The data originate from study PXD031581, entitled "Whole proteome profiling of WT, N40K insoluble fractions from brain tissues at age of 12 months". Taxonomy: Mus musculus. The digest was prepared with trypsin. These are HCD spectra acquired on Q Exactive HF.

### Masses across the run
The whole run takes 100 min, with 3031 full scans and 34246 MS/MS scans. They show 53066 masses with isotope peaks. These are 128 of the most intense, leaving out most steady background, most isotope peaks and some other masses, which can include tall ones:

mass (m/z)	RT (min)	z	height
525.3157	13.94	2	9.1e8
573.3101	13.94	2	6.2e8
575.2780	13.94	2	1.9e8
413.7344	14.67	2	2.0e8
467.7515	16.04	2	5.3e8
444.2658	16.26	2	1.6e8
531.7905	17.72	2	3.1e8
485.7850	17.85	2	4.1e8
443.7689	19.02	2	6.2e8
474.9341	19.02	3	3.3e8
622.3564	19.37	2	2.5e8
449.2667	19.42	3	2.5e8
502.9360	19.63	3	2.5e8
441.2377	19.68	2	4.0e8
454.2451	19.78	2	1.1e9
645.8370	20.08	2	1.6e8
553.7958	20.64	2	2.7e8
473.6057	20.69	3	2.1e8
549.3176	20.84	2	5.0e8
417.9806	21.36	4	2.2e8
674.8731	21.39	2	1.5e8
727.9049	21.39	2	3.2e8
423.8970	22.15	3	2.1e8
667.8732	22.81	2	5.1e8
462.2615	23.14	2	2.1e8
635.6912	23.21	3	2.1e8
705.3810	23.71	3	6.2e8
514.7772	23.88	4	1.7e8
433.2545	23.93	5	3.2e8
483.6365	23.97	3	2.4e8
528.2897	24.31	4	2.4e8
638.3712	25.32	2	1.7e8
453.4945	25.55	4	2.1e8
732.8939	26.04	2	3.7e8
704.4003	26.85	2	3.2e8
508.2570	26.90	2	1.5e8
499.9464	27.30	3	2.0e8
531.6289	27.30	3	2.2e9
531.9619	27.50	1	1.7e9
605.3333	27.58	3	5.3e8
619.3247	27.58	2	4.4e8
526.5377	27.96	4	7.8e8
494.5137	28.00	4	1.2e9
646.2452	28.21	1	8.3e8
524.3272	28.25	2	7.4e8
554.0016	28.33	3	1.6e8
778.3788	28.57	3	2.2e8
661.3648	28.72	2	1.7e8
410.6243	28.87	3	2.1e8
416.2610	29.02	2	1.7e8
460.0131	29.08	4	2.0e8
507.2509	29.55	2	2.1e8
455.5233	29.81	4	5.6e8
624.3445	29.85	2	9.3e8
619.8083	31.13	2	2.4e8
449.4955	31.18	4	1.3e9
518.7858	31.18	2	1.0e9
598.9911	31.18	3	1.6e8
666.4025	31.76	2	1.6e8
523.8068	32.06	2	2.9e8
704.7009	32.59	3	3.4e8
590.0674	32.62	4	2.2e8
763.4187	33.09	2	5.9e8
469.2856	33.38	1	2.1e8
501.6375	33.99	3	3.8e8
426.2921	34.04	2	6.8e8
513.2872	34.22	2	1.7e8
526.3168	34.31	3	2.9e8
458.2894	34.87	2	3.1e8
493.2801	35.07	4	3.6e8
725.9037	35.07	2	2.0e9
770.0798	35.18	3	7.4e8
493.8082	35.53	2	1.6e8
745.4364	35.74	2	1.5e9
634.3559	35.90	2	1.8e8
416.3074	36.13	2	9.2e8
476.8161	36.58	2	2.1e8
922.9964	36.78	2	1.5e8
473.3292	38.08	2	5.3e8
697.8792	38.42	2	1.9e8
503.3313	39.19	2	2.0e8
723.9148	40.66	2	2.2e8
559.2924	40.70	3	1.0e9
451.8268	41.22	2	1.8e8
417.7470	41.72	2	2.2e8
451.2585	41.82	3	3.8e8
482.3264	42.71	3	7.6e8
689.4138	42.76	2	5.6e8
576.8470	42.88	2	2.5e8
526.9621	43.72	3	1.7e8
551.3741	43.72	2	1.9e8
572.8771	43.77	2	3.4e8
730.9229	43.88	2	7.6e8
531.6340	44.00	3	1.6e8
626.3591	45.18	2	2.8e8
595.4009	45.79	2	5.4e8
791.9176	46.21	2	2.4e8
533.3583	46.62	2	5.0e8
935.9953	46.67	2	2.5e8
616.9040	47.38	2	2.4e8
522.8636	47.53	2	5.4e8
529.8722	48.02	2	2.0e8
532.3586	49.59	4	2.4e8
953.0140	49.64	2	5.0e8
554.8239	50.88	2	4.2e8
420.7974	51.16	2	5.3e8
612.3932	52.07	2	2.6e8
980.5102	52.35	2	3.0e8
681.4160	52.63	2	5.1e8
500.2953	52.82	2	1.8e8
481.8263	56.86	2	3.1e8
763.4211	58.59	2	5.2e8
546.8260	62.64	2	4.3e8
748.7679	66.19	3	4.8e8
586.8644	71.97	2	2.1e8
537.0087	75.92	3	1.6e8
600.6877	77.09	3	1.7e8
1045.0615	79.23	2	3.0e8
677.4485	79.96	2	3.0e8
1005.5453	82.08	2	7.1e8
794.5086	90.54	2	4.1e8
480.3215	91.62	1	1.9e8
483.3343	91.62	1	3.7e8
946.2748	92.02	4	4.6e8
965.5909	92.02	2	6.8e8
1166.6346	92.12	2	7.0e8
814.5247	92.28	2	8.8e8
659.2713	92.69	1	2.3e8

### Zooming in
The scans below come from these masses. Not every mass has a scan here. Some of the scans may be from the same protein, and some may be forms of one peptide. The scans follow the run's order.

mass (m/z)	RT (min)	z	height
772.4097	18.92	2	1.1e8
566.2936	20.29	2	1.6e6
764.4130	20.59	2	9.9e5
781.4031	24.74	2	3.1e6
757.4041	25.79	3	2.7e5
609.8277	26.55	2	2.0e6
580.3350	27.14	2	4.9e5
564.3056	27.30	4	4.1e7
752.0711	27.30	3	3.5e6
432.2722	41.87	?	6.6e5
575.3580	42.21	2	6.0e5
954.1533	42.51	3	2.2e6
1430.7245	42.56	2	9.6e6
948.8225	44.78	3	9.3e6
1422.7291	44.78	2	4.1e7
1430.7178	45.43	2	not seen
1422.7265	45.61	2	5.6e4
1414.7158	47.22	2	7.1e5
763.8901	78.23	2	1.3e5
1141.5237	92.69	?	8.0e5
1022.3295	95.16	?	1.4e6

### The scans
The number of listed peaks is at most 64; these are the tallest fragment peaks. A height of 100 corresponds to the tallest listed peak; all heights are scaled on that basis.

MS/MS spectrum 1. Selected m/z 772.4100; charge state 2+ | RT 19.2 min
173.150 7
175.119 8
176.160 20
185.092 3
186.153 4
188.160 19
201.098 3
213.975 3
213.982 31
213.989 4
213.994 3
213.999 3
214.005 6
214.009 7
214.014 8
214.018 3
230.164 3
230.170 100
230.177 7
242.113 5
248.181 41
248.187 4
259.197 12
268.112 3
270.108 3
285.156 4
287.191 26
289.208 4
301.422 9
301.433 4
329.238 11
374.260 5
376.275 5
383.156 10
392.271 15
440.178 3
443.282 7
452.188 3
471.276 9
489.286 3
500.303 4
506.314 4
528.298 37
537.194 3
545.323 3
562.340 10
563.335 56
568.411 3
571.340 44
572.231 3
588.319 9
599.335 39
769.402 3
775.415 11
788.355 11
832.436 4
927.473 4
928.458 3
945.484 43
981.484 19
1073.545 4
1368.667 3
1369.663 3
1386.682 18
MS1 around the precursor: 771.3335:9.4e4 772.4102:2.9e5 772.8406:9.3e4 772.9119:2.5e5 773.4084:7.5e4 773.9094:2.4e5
Peak annotations: no assignments
Sequence: unassigned

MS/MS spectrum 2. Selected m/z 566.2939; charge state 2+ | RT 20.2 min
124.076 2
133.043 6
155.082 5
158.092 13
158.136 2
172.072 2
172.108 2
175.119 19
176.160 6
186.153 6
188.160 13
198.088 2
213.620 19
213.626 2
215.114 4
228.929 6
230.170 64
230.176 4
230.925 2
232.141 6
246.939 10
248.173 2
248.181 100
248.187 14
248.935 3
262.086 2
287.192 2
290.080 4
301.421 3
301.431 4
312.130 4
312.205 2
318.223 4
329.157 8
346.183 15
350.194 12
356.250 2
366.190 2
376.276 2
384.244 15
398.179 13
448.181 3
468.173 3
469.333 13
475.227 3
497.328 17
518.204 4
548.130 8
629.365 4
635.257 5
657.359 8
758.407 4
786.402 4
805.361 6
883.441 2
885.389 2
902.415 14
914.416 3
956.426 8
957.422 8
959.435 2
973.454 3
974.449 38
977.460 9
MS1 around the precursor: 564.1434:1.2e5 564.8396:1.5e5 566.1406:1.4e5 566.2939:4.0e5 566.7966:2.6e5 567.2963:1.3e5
Peak annotations:
175.119  y1
232.141  y2
346.183  y3
475.227  y4
635.257  y5
805.361  y7
384.244  b2
497.328  b3
657.359  b4
786.402  b5
158.092  y1-NH3
215.114  y2-NH3
329.157  y3-NH3
356.250  a2
469.333  a3
629.365  a4
758.407  a5
133.043  Imm-C(cam)
230.170  cleaved tag
Sequence: [TMT6plex]-PGIC[Carbamidomethyl]ENGR (almost certain)

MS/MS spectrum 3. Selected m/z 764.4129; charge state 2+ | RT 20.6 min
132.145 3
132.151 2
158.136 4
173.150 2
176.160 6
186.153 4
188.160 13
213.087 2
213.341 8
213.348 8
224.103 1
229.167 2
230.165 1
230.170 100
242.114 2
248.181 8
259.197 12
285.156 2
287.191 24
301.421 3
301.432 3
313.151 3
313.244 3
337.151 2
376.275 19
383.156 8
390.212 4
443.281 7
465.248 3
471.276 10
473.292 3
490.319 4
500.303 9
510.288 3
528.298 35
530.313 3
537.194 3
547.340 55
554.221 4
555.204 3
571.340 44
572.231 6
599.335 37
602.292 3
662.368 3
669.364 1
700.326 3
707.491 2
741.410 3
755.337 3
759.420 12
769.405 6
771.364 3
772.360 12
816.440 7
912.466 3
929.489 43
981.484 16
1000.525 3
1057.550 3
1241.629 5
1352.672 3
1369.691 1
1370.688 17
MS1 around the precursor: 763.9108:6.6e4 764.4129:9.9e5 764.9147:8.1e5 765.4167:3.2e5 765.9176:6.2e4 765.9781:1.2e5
Peak annotations:
376.275  y1
490.319  y2
547.340  y3
662.368  y4
759.420  y5
816.440  y6
929.489  y7
465.248  y7++
1000.525  y8
1057.550  y9
1241.629  y11
287.191  b1
471.276  b3
528.298  b4
599.335  b5
769.405  b7
981.484  b9
473.292  y2-NH3
530.313  y3-NH3
741.410  y5-H2O
912.466  y7-NH3
510.288  b4-H2O
259.197  a1
443.281  a3
500.303  a4
571.340  a5
213.087  PD internal
224.103  PSG-H2O internal
242.114  PSG internal
313.151  PSGA internal
383.156  P[Oxidation]GPD internal
554.221  P[Oxidation]GPDGN internal
230.170  cleaved tag
Sequence: [TMT6plex]-GPSGAP[Oxidation]GPDGNK[TMT6plex] (highly likely)

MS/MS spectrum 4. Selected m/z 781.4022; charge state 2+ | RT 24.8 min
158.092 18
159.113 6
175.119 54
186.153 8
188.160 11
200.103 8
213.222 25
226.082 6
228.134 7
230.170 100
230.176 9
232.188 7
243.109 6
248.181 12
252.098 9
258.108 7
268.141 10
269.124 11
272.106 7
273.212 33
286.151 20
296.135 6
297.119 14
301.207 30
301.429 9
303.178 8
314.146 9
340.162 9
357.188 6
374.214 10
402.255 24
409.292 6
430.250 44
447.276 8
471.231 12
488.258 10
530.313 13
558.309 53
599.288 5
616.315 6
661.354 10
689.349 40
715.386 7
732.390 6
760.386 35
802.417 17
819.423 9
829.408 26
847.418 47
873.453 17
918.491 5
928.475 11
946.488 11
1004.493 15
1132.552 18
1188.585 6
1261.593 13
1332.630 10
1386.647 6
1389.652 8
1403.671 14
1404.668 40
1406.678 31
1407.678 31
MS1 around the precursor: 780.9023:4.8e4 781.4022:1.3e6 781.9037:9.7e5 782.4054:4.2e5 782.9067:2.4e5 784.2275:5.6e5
Peak annotations:
175.119  y1
303.178  y2
374.214  y3
488.258  y4
616.315  y5
715.386  y6
802.417  y7
873.453  y8
1004.493  y9
1132.552  y10
1261.593  y11
301.207  b1
430.250  b2
558.309  b3
689.349  b4
760.386  b5
847.418  b6
946.488  b7
1188.585  b9
158.092  y1-NH3
286.151  y2-NH3
357.188  y3-NH3
471.231  y4-NH3
599.288  y5-NH3
829.408  b6-H2O
928.475  b7-H2O
273.212  a1
402.255  a2
530.313  a3
661.354  a4
732.390  a5
819.423  a6
918.491  a7
200.103  AQ internal
228.134  VQ internal
243.109  QN internal
258.108  EQ internal
314.146  QNA internal
230.170  cleaved tag
Sequence: [TMT6plex]-AEQMASVQNAQR (almost certain)

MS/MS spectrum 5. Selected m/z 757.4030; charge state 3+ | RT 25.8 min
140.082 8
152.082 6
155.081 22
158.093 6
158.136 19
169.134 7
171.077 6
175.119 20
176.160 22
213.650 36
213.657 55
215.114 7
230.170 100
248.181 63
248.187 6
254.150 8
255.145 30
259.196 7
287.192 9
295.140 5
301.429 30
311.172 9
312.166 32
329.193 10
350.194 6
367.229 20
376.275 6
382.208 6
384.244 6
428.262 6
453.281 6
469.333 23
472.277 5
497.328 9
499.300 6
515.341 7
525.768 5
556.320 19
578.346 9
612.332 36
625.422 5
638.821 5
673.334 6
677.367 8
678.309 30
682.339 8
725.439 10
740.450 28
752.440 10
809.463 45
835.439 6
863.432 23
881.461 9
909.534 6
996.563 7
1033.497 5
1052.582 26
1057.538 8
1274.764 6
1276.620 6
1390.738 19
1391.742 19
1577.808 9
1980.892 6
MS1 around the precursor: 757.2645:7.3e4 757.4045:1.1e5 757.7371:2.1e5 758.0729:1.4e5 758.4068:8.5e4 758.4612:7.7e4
Peak annotations:
175.119  y1
329.193  y3
428.262  y4
499.300  y5
556.320  y6
752.440  y8
809.463  y9
1052.582  y12
1390.738  y16
367.229  b1
525.768  b8++
158.093  y1-NH3
255.145  y2-NH3
312.166  y3-NH3
677.367  b4-NH3
863.432  b6-NH3
1033.497  b8-NH3
673.334  b12-NH3++
254.150  VGP internal
311.172  GPVG internal
230.170  cleaved tag
1391.742  y16 isotope
Sequence: [TMT6plex]-HGNRGEP[Oxidation]GPAGSVGPVGAVGPR (more likely than not)

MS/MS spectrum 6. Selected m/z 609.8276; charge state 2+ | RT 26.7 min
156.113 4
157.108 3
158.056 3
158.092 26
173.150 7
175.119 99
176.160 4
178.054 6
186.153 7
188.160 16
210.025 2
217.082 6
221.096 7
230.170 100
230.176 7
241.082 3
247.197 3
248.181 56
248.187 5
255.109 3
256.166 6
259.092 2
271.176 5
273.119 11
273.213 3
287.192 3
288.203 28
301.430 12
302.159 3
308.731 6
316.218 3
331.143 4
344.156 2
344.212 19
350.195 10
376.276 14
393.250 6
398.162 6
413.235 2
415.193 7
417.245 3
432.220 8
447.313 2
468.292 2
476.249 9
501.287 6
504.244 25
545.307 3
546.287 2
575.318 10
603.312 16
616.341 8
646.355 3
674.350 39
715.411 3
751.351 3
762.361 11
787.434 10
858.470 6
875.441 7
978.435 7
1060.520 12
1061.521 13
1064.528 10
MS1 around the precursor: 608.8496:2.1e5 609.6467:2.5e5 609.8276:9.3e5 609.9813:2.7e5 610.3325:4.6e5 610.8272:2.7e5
Peak annotations:
175.119  y1
432.220  y4
545.307  y5
616.341  y6
715.411  y7
875.441  y8
344.212  b1
504.244  b2
603.312  b3
674.350  b4
787.434  b5
858.470  b6
157.108  y1-H2O
158.092  y1-NH3
273.119  y2-NH3
344.156  y3-NH3
415.193  y4-NH3
316.218  a1
476.249  a2
575.318  a3
646.355  a4
256.166  AIA internal
331.143  C[Carbamidomethyl]VA internal
230.170  cleaved tag
Sequence: [TMT6plex]-NC[Carbamidomethyl]VAIAADR (almost certain)

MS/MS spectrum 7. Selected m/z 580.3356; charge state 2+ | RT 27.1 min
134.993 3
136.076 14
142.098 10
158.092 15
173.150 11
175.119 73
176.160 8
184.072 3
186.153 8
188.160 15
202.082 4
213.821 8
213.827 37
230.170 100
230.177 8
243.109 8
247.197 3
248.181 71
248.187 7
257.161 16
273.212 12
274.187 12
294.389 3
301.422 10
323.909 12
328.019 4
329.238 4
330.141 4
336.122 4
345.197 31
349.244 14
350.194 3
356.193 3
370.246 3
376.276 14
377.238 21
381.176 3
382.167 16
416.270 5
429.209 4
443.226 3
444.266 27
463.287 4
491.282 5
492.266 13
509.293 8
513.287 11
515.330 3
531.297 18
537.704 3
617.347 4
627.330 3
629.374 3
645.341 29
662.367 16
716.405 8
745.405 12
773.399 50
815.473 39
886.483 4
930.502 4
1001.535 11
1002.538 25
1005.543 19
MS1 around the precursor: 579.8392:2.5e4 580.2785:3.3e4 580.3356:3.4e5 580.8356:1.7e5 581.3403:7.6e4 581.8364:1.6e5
Peak annotations:
175.119  y1
274.187  y2
515.330  y4
629.374  y5
716.405  y6
815.473  y7
345.197  b1
444.266  b2
531.297  b3
645.341  b4
773.399  b5
886.483  b6
158.092  y1-NH3
257.161  y2-NH3
370.246  y3-NH3
350.194  y6-NH3++
513.287  b3-H2O
627.330  b4-H2O
416.270  a2
617.347  a4
745.405  a5
330.141  SNQ internal
356.193  NQI internal
429.209  VSNQ internal
443.226  SNQI internal
230.170  cleaved tag
Sequence: [TMT6plex]-DVSNQIVR (almost certain)

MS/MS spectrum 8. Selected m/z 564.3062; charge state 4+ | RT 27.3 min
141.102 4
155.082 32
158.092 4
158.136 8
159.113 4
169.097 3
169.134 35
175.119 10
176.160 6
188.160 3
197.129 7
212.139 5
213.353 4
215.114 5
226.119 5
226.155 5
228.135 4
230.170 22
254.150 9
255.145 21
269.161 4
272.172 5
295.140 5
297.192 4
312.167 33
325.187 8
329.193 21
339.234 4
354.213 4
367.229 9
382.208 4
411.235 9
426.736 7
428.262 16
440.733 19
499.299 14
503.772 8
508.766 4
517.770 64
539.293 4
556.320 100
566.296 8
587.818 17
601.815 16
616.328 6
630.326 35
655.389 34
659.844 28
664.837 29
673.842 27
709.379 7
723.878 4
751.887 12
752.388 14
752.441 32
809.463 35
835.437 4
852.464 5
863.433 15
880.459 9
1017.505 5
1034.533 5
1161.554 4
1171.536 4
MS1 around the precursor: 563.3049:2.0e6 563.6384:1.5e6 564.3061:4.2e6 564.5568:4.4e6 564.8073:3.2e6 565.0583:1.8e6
Peak annotations:
175.119  y1
272.172  y2
329.193  y3
428.262  y4
499.299  y5
556.320  y6
655.389  y7
752.441  y8
809.463  y9
367.229  b1
880.459  b6
440.733  b6++
1034.533  b8
517.770  b8++
566.296  b9++
601.815  b10++
630.326  b11++
673.842  b12++
751.887  b14++
158.092  y1-NH3
255.145  y2-NH3
312.167  y3-NH3
411.235  y4-NH3
539.293  y6-NH3
863.433  b6-NH3
1017.505  b8-NH3
508.766  b8-H2O++
664.837  b12-H2O++
339.234  a1
852.464  a6
141.102  PA-CO internal
155.082  PG internal
169.097  PA internal
169.134  PV-CO internal
197.129  PV internal
226.119  GPA internal
228.135  VGA internal
254.150  VGP internal
325.187  PVGA internal
230.170  cleaved tag
752.388  b14++ isotope
Sequence: [TMT6plex]-HGNRGEPGPAGSVGPVGAVGPR (almost certain)

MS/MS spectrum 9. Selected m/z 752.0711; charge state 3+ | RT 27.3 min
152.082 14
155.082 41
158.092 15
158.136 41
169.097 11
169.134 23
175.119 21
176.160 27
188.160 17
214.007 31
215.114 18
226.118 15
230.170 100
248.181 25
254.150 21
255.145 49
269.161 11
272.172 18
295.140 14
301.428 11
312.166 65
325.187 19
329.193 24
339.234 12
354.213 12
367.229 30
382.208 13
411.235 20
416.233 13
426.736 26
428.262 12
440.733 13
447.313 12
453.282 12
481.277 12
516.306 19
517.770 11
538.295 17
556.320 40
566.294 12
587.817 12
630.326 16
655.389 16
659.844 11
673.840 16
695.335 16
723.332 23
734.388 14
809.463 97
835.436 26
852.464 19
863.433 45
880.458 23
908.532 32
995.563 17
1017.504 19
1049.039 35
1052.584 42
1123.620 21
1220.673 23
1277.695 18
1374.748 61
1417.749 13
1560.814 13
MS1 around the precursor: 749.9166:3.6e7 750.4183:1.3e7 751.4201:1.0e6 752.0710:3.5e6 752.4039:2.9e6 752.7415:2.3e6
Same neutral mass as scan 8, in a different charge state and at about the same time. The peaks in common include scan 8's b12++, y1, y2, y3, y4, y6, y7 and y9.
Peak annotations:
175.119  y1
272.172  y2
329.193  y3
428.262  y4
556.320  y6
655.389  y7
809.463  y9
908.532  y10
995.563  y11
1052.584  y12
1123.620  y13
1220.673  y14
1277.695  y15
1374.748  y16
1560.814  y18
367.229  b1
538.295  b3
880.458  b6
440.733  b6++
517.770  b8++
566.294  b9++
630.326  b11++
673.840  b12++
158.092  y1-NH3
255.145  y2-NH3
312.166  y3-NH3
411.235  y4-NH3
734.388  b5-NH3
863.433  b6-NH3
1017.504  b8-NH3
339.234  a1
852.464  a6
155.082  PG internal
169.097  PA internal
226.118  GPA internal
254.150  VGP internal
325.187  PVGA internal
481.277  PVGAVG internal
230.170  cleaved tag
Sequence: [TMT6plex]-HGNRGEPGPAGSVGPVGAVGPR (almost certain)

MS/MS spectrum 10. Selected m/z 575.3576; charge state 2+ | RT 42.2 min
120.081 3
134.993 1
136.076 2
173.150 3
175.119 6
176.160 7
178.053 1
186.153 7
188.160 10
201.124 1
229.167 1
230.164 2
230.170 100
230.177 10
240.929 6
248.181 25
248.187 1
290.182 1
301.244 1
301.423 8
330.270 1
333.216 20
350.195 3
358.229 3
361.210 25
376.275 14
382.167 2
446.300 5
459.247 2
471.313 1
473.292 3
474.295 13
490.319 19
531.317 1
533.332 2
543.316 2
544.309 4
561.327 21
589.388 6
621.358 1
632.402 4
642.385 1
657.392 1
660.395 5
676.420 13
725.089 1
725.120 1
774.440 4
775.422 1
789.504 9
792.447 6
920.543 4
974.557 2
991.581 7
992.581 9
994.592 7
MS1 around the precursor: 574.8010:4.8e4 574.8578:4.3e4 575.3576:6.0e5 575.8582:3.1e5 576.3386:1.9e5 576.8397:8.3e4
Peak annotations: no assignments
Sequence: no peptide assigned

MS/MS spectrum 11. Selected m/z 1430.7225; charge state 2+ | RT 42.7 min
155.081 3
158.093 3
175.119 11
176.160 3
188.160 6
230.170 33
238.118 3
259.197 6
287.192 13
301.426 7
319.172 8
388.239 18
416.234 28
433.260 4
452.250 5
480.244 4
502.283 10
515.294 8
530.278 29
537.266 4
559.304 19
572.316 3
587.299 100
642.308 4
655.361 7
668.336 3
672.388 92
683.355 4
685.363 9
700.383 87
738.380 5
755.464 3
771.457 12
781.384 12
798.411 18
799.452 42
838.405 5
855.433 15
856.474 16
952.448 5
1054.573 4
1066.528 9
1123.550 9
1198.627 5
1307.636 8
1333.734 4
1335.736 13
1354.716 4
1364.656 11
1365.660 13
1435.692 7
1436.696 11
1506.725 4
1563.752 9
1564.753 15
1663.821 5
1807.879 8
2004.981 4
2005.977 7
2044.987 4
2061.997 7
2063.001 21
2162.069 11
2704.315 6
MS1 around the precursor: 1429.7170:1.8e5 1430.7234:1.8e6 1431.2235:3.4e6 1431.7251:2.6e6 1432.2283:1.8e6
Peak annotations:
175.119  y1
319.172  y3
515.294  y5
572.316  y6
685.363  y7
798.411  y8
855.433  y9
1066.528  y11
1123.550  y12
1307.636  y14
1364.656  y15
1435.692  y16
1506.725  y17
1563.752  y18
2004.981  y23
2061.997  y24
287.192  b1
416.234  b2
530.278  b3
587.299  b4
700.383  b5
799.452  b6
856.474  b7
1054.573  b9
1198.627  b11
1354.716  b13
158.093  y1-NH3
668.336  y7-NH3
781.384  y8-NH3
838.405  y9-NH3
952.448  y10-NH3
683.355  b5-NH3
259.197  a1
388.239  a2
502.283  a3
559.304  a4
672.388  a5
771.457  a6
155.081  GP internal
480.244  P[Oxidation]P[Oxidation]GPV internal
537.266  P[Oxidation]P[Oxidation]GPVG internal
230.170  cleaved tag
1365.660  y15 isotope
1436.696  y16 isotope
1564.753  y18 isotope
2005.977  y23 isotope
Sequence: [TMT6plex]-GENGIVGPTGSVGAAGPSGPNGP[Oxidation]P[Oxidation]GPVGSR (highly likely)

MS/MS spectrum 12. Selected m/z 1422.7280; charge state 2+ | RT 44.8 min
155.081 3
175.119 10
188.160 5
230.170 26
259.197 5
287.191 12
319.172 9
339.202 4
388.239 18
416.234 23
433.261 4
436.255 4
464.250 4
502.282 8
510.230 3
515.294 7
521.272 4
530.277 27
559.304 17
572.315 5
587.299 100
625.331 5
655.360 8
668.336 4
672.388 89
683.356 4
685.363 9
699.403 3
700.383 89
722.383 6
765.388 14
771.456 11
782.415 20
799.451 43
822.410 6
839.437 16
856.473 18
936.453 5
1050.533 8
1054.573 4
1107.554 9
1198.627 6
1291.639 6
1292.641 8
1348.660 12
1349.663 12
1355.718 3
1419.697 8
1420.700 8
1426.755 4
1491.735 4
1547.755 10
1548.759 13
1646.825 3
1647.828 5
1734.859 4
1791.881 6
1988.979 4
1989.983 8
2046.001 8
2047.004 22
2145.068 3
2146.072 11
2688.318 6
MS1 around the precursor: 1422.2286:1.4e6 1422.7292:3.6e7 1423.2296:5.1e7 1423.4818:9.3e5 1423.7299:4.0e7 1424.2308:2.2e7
Compared with scan 11, the neutral mass is about 15.99 Da lighter. The peaks in common include that scan's b7, b9, b11, y1, y3, y5, y6 and y7. Moved by the same mass: scan 11's y8 to 782.415, y9 to 839.437, y11 to 1050.533, y12 to 1107.554, y14 to 1291.639.
Peak annotations:
175.119  y1
319.172  y3
515.294  y5
572.315  y6
685.363  y7
782.415  y8
839.437  y9
1050.533  y11
1107.554  y12
1291.639  y14
1348.660  y15
1419.697  y16
1547.755  y18
1646.825  y19
1988.979  y23
2046.001  y24
2145.068  y25
287.191  b1
416.234  b2
530.277  b3
587.299  b4
700.383  b5
799.451  b6
856.473  b7
1054.573  b9
1198.627  b11
668.336  y7-NH3
765.388  y8-NH3
822.410  y9-NH3
936.453  y10-NH3
683.356  b5-NH3
259.197  a1
388.239  a2
502.282  a3
559.304  a4
672.388  a5
771.456  a6
155.081  GP internal
464.250  PP[Oxidation]GPV internal
510.230  PSGPNG internal
521.272  PP[Oxidation]GPVG internal
230.170  cleaved tag
1292.641  y14 isotope
1349.663  y15 isotope
1420.700  y16 isotope
1548.759  y18 isotope
1647.828  y19 isotope
1989.983  y23 isotope
Sequence: [TMT6plex]-GENGIVGPTGSVGAAGPSGPNGPP[Oxidation]GPVGSR (highly likely)

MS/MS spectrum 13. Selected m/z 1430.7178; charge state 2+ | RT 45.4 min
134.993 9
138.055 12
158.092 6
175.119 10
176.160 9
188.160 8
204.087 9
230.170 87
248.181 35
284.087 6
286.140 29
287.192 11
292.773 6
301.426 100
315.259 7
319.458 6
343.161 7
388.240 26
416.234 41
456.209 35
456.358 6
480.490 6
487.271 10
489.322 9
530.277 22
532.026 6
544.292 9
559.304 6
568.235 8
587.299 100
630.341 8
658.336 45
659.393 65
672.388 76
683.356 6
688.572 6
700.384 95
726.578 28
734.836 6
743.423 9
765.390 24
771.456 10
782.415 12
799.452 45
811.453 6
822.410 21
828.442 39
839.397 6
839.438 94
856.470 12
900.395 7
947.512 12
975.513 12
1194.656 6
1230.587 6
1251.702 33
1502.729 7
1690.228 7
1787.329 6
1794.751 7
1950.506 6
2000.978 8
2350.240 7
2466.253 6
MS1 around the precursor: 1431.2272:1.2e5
Peak annotations:
175.119  y1
782.415  y8
839.438  y9
287.192  b1
416.234  b2
530.277  b3
587.299  b4
700.384  b5
799.452  b6
856.470  b7
158.092  y1-NH3
765.390  y8-NH3
822.410  y9-NH3
683.356  b5-NH3
388.240  a2
559.304  a4
672.388  a5
771.456  a6
230.170  cleaved tag
Sequence: [TMT6plex]-GENGIVGP[Oxidation]TGSVGAAGPSGPNGPP[Oxidation]GPVGSR (less likely); alternatively [TMT6plex]-GENGIVGPTGSVGAAGP[Oxidation]SGPNGPP[Oxidation]GPVGSR (less likely); alternatively [TMT6plex]-GENGIVGPTGSVGAAGPSGP[Oxidation]NGPP[Oxidation]GPVGSR (less likely)

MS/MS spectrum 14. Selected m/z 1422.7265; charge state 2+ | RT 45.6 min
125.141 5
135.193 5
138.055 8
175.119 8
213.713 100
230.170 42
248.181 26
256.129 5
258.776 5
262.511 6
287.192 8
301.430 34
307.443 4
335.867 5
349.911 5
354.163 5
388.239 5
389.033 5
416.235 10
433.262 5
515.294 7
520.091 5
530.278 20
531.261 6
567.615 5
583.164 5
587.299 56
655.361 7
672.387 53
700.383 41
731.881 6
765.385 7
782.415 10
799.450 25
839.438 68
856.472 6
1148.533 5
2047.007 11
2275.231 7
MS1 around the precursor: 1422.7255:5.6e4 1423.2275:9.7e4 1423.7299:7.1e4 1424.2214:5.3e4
Peak annotations:
175.119  y1
515.294  y5
782.415  y8
839.438  y9
287.192  b1
416.235  b2
530.278  b3
587.299  b4
700.383  b5
799.450  b6
856.472  b7
765.385  y8-NH3
388.239  a2
672.387  a5
256.129  GPT internal
230.170  cleaved tag
Sequence: [TMT6plex]-GENGIVGPTGSVGAAGPSGPNGPP[Oxidation]GPVGSR (less likely)

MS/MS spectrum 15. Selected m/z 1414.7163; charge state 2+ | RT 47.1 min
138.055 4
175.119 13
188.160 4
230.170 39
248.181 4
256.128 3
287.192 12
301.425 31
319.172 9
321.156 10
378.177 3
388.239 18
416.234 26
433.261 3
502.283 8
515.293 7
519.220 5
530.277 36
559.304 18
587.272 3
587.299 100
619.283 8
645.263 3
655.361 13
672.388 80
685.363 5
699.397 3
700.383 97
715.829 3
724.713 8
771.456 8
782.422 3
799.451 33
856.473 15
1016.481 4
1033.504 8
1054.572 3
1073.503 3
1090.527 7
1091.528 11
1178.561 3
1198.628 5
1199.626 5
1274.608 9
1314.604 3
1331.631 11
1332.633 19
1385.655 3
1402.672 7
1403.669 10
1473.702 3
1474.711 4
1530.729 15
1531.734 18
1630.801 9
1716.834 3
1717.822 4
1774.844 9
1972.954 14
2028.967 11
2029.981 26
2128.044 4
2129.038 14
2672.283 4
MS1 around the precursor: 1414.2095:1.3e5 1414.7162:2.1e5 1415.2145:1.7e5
Compared with scan 12, this peptide measures about 16.02 Da lighter. Recurring here: scan 12's b5, b6, b7, b9, b11, y1, y3 and y5.
Peak annotations:
175.119  y1
319.172  y3
515.293  y5
287.192  b1
416.234  b2
530.277  b3
587.299  b4
700.383  b5
799.451  b6
856.473  b7
1054.572  b9
1198.628  b11
782.422  b6-NH3
388.239  a2
502.283  a3
559.304  a4
672.388  a5
771.456  a6
256.128  GPT internal
230.170  cleaved tag
1199.626  b11 isotope
Sequence: [TMT6plex]-GENGIVGPTGSVGAAGPSGPNGPPGPVGSR (highly likely)

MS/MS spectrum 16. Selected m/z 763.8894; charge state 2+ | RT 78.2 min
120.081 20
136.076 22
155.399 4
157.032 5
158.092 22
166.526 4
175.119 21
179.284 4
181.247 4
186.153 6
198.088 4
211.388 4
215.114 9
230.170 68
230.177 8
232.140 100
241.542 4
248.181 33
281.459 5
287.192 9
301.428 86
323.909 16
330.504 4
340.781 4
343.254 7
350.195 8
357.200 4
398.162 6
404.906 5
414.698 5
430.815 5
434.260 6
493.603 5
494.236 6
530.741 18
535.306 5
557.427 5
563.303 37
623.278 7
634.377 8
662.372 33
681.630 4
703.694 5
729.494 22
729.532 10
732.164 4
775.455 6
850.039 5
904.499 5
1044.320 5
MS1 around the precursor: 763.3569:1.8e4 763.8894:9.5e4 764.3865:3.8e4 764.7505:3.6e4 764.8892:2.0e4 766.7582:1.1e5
Peak annotations:
175.119  y1
232.140  y2
494.236  y4
623.278  y5
287.192  b1
434.260  b2
563.303  b3
662.372  b4
775.455  b5
904.499  b6
158.092  y1-NH3
215.114  y2-NH3
535.306  a3
634.377  a4
120.081  Imm-F
230.170  cleaved tag
Sequence: [TMT6plex]-GFEVIEEFDGR (almost certain)

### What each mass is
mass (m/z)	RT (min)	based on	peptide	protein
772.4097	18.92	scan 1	unassigned	-
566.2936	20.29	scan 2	[TMT6plex]-PGIC[Carbamidomethyl]ENGR	Fbn1 (or a close relative)
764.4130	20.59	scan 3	[TMT6plex]-GPSGAP[Oxidation]GPDGNK[TMT6plex]	Col1a2
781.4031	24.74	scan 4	[TMT6plex]-AEQMASVQNAQR	Tjp2
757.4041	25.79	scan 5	[TMT6plex]-HGNRGEP[Oxidation]GPAGSVGPVGAVGPR (uncertain)	Col1a2, if the peptide is right
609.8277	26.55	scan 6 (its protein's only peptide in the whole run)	[TMT6plex]-NC[Carbamidomethyl]VAIAADR	Psmb3 (rests on one peptide)
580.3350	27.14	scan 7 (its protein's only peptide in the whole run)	[TMT6plex]-DVSNQIVR	Epx (rests on one peptide)
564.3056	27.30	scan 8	[TMT6plex]-HGNRGEPGPAGSVGPVGAVGPR	Col1a2
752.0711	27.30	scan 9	[TMT6plex]-HGNRGEPGPAGSVGPVGAVGPR	Col1a2
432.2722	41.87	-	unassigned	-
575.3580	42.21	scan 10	unassigned	-
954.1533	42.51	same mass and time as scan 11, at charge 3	[TMT6plex]-GENGIVGPTGSVGAAGPSGPNGP[Oxidation]P[Oxidation]GPVGSR	Col1a2
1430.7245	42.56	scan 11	[TMT6plex]-GENGIVGPTGSVGAAGPSGPNGP[Oxidation]P[Oxidation]GPVGSR	Col1a2
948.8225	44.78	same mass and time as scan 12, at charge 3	[TMT6plex]-GENGIVGPTGSVGAAGPSGPNGPP[Oxidation]GPVGSR	Col1a2
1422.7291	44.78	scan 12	[TMT6plex]-GENGIVGPTGSVGAAGPSGPNGPP[Oxidation]GPVGSR	Col1a2
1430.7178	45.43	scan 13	[TMT6plex]-GENGIVGP[Oxidation]TGSVGAAGPSGPNGPP[Oxidation]GPVGSR (only a guess)	Col1a2, if the peptide is right
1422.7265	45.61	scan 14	[TMT6plex]-GENGIVGPTGSVGAAGPSGPNGPP[Oxidation]GPVGSR (only a guess)	Col1a2, if the peptide is right
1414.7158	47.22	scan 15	[TMT6plex]-GENGIVGPTGSVGAAGPSGPNGPPGPVGSR	Col1a2
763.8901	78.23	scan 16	[TMT6plex]-GFEVIEEFDGR	Tjp2
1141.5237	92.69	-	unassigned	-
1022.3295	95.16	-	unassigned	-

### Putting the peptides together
- Scans 3, 8, 9, 11, 12 and 15: 3 peptides of Collagen alpha-2(I) chain (Col1a2, Q01149). These scans cover residues 616-627, 754-783 and 981-1002 of its 1372 residues. Scans 5, 13 and 14 may belong here too.
- Scans 4 and 16: 2 peptides of Tight junction protein 2 (Tjp2, Q9Z0U1). These scans cover residues 116-126 and 645-656 of its 1167 residues.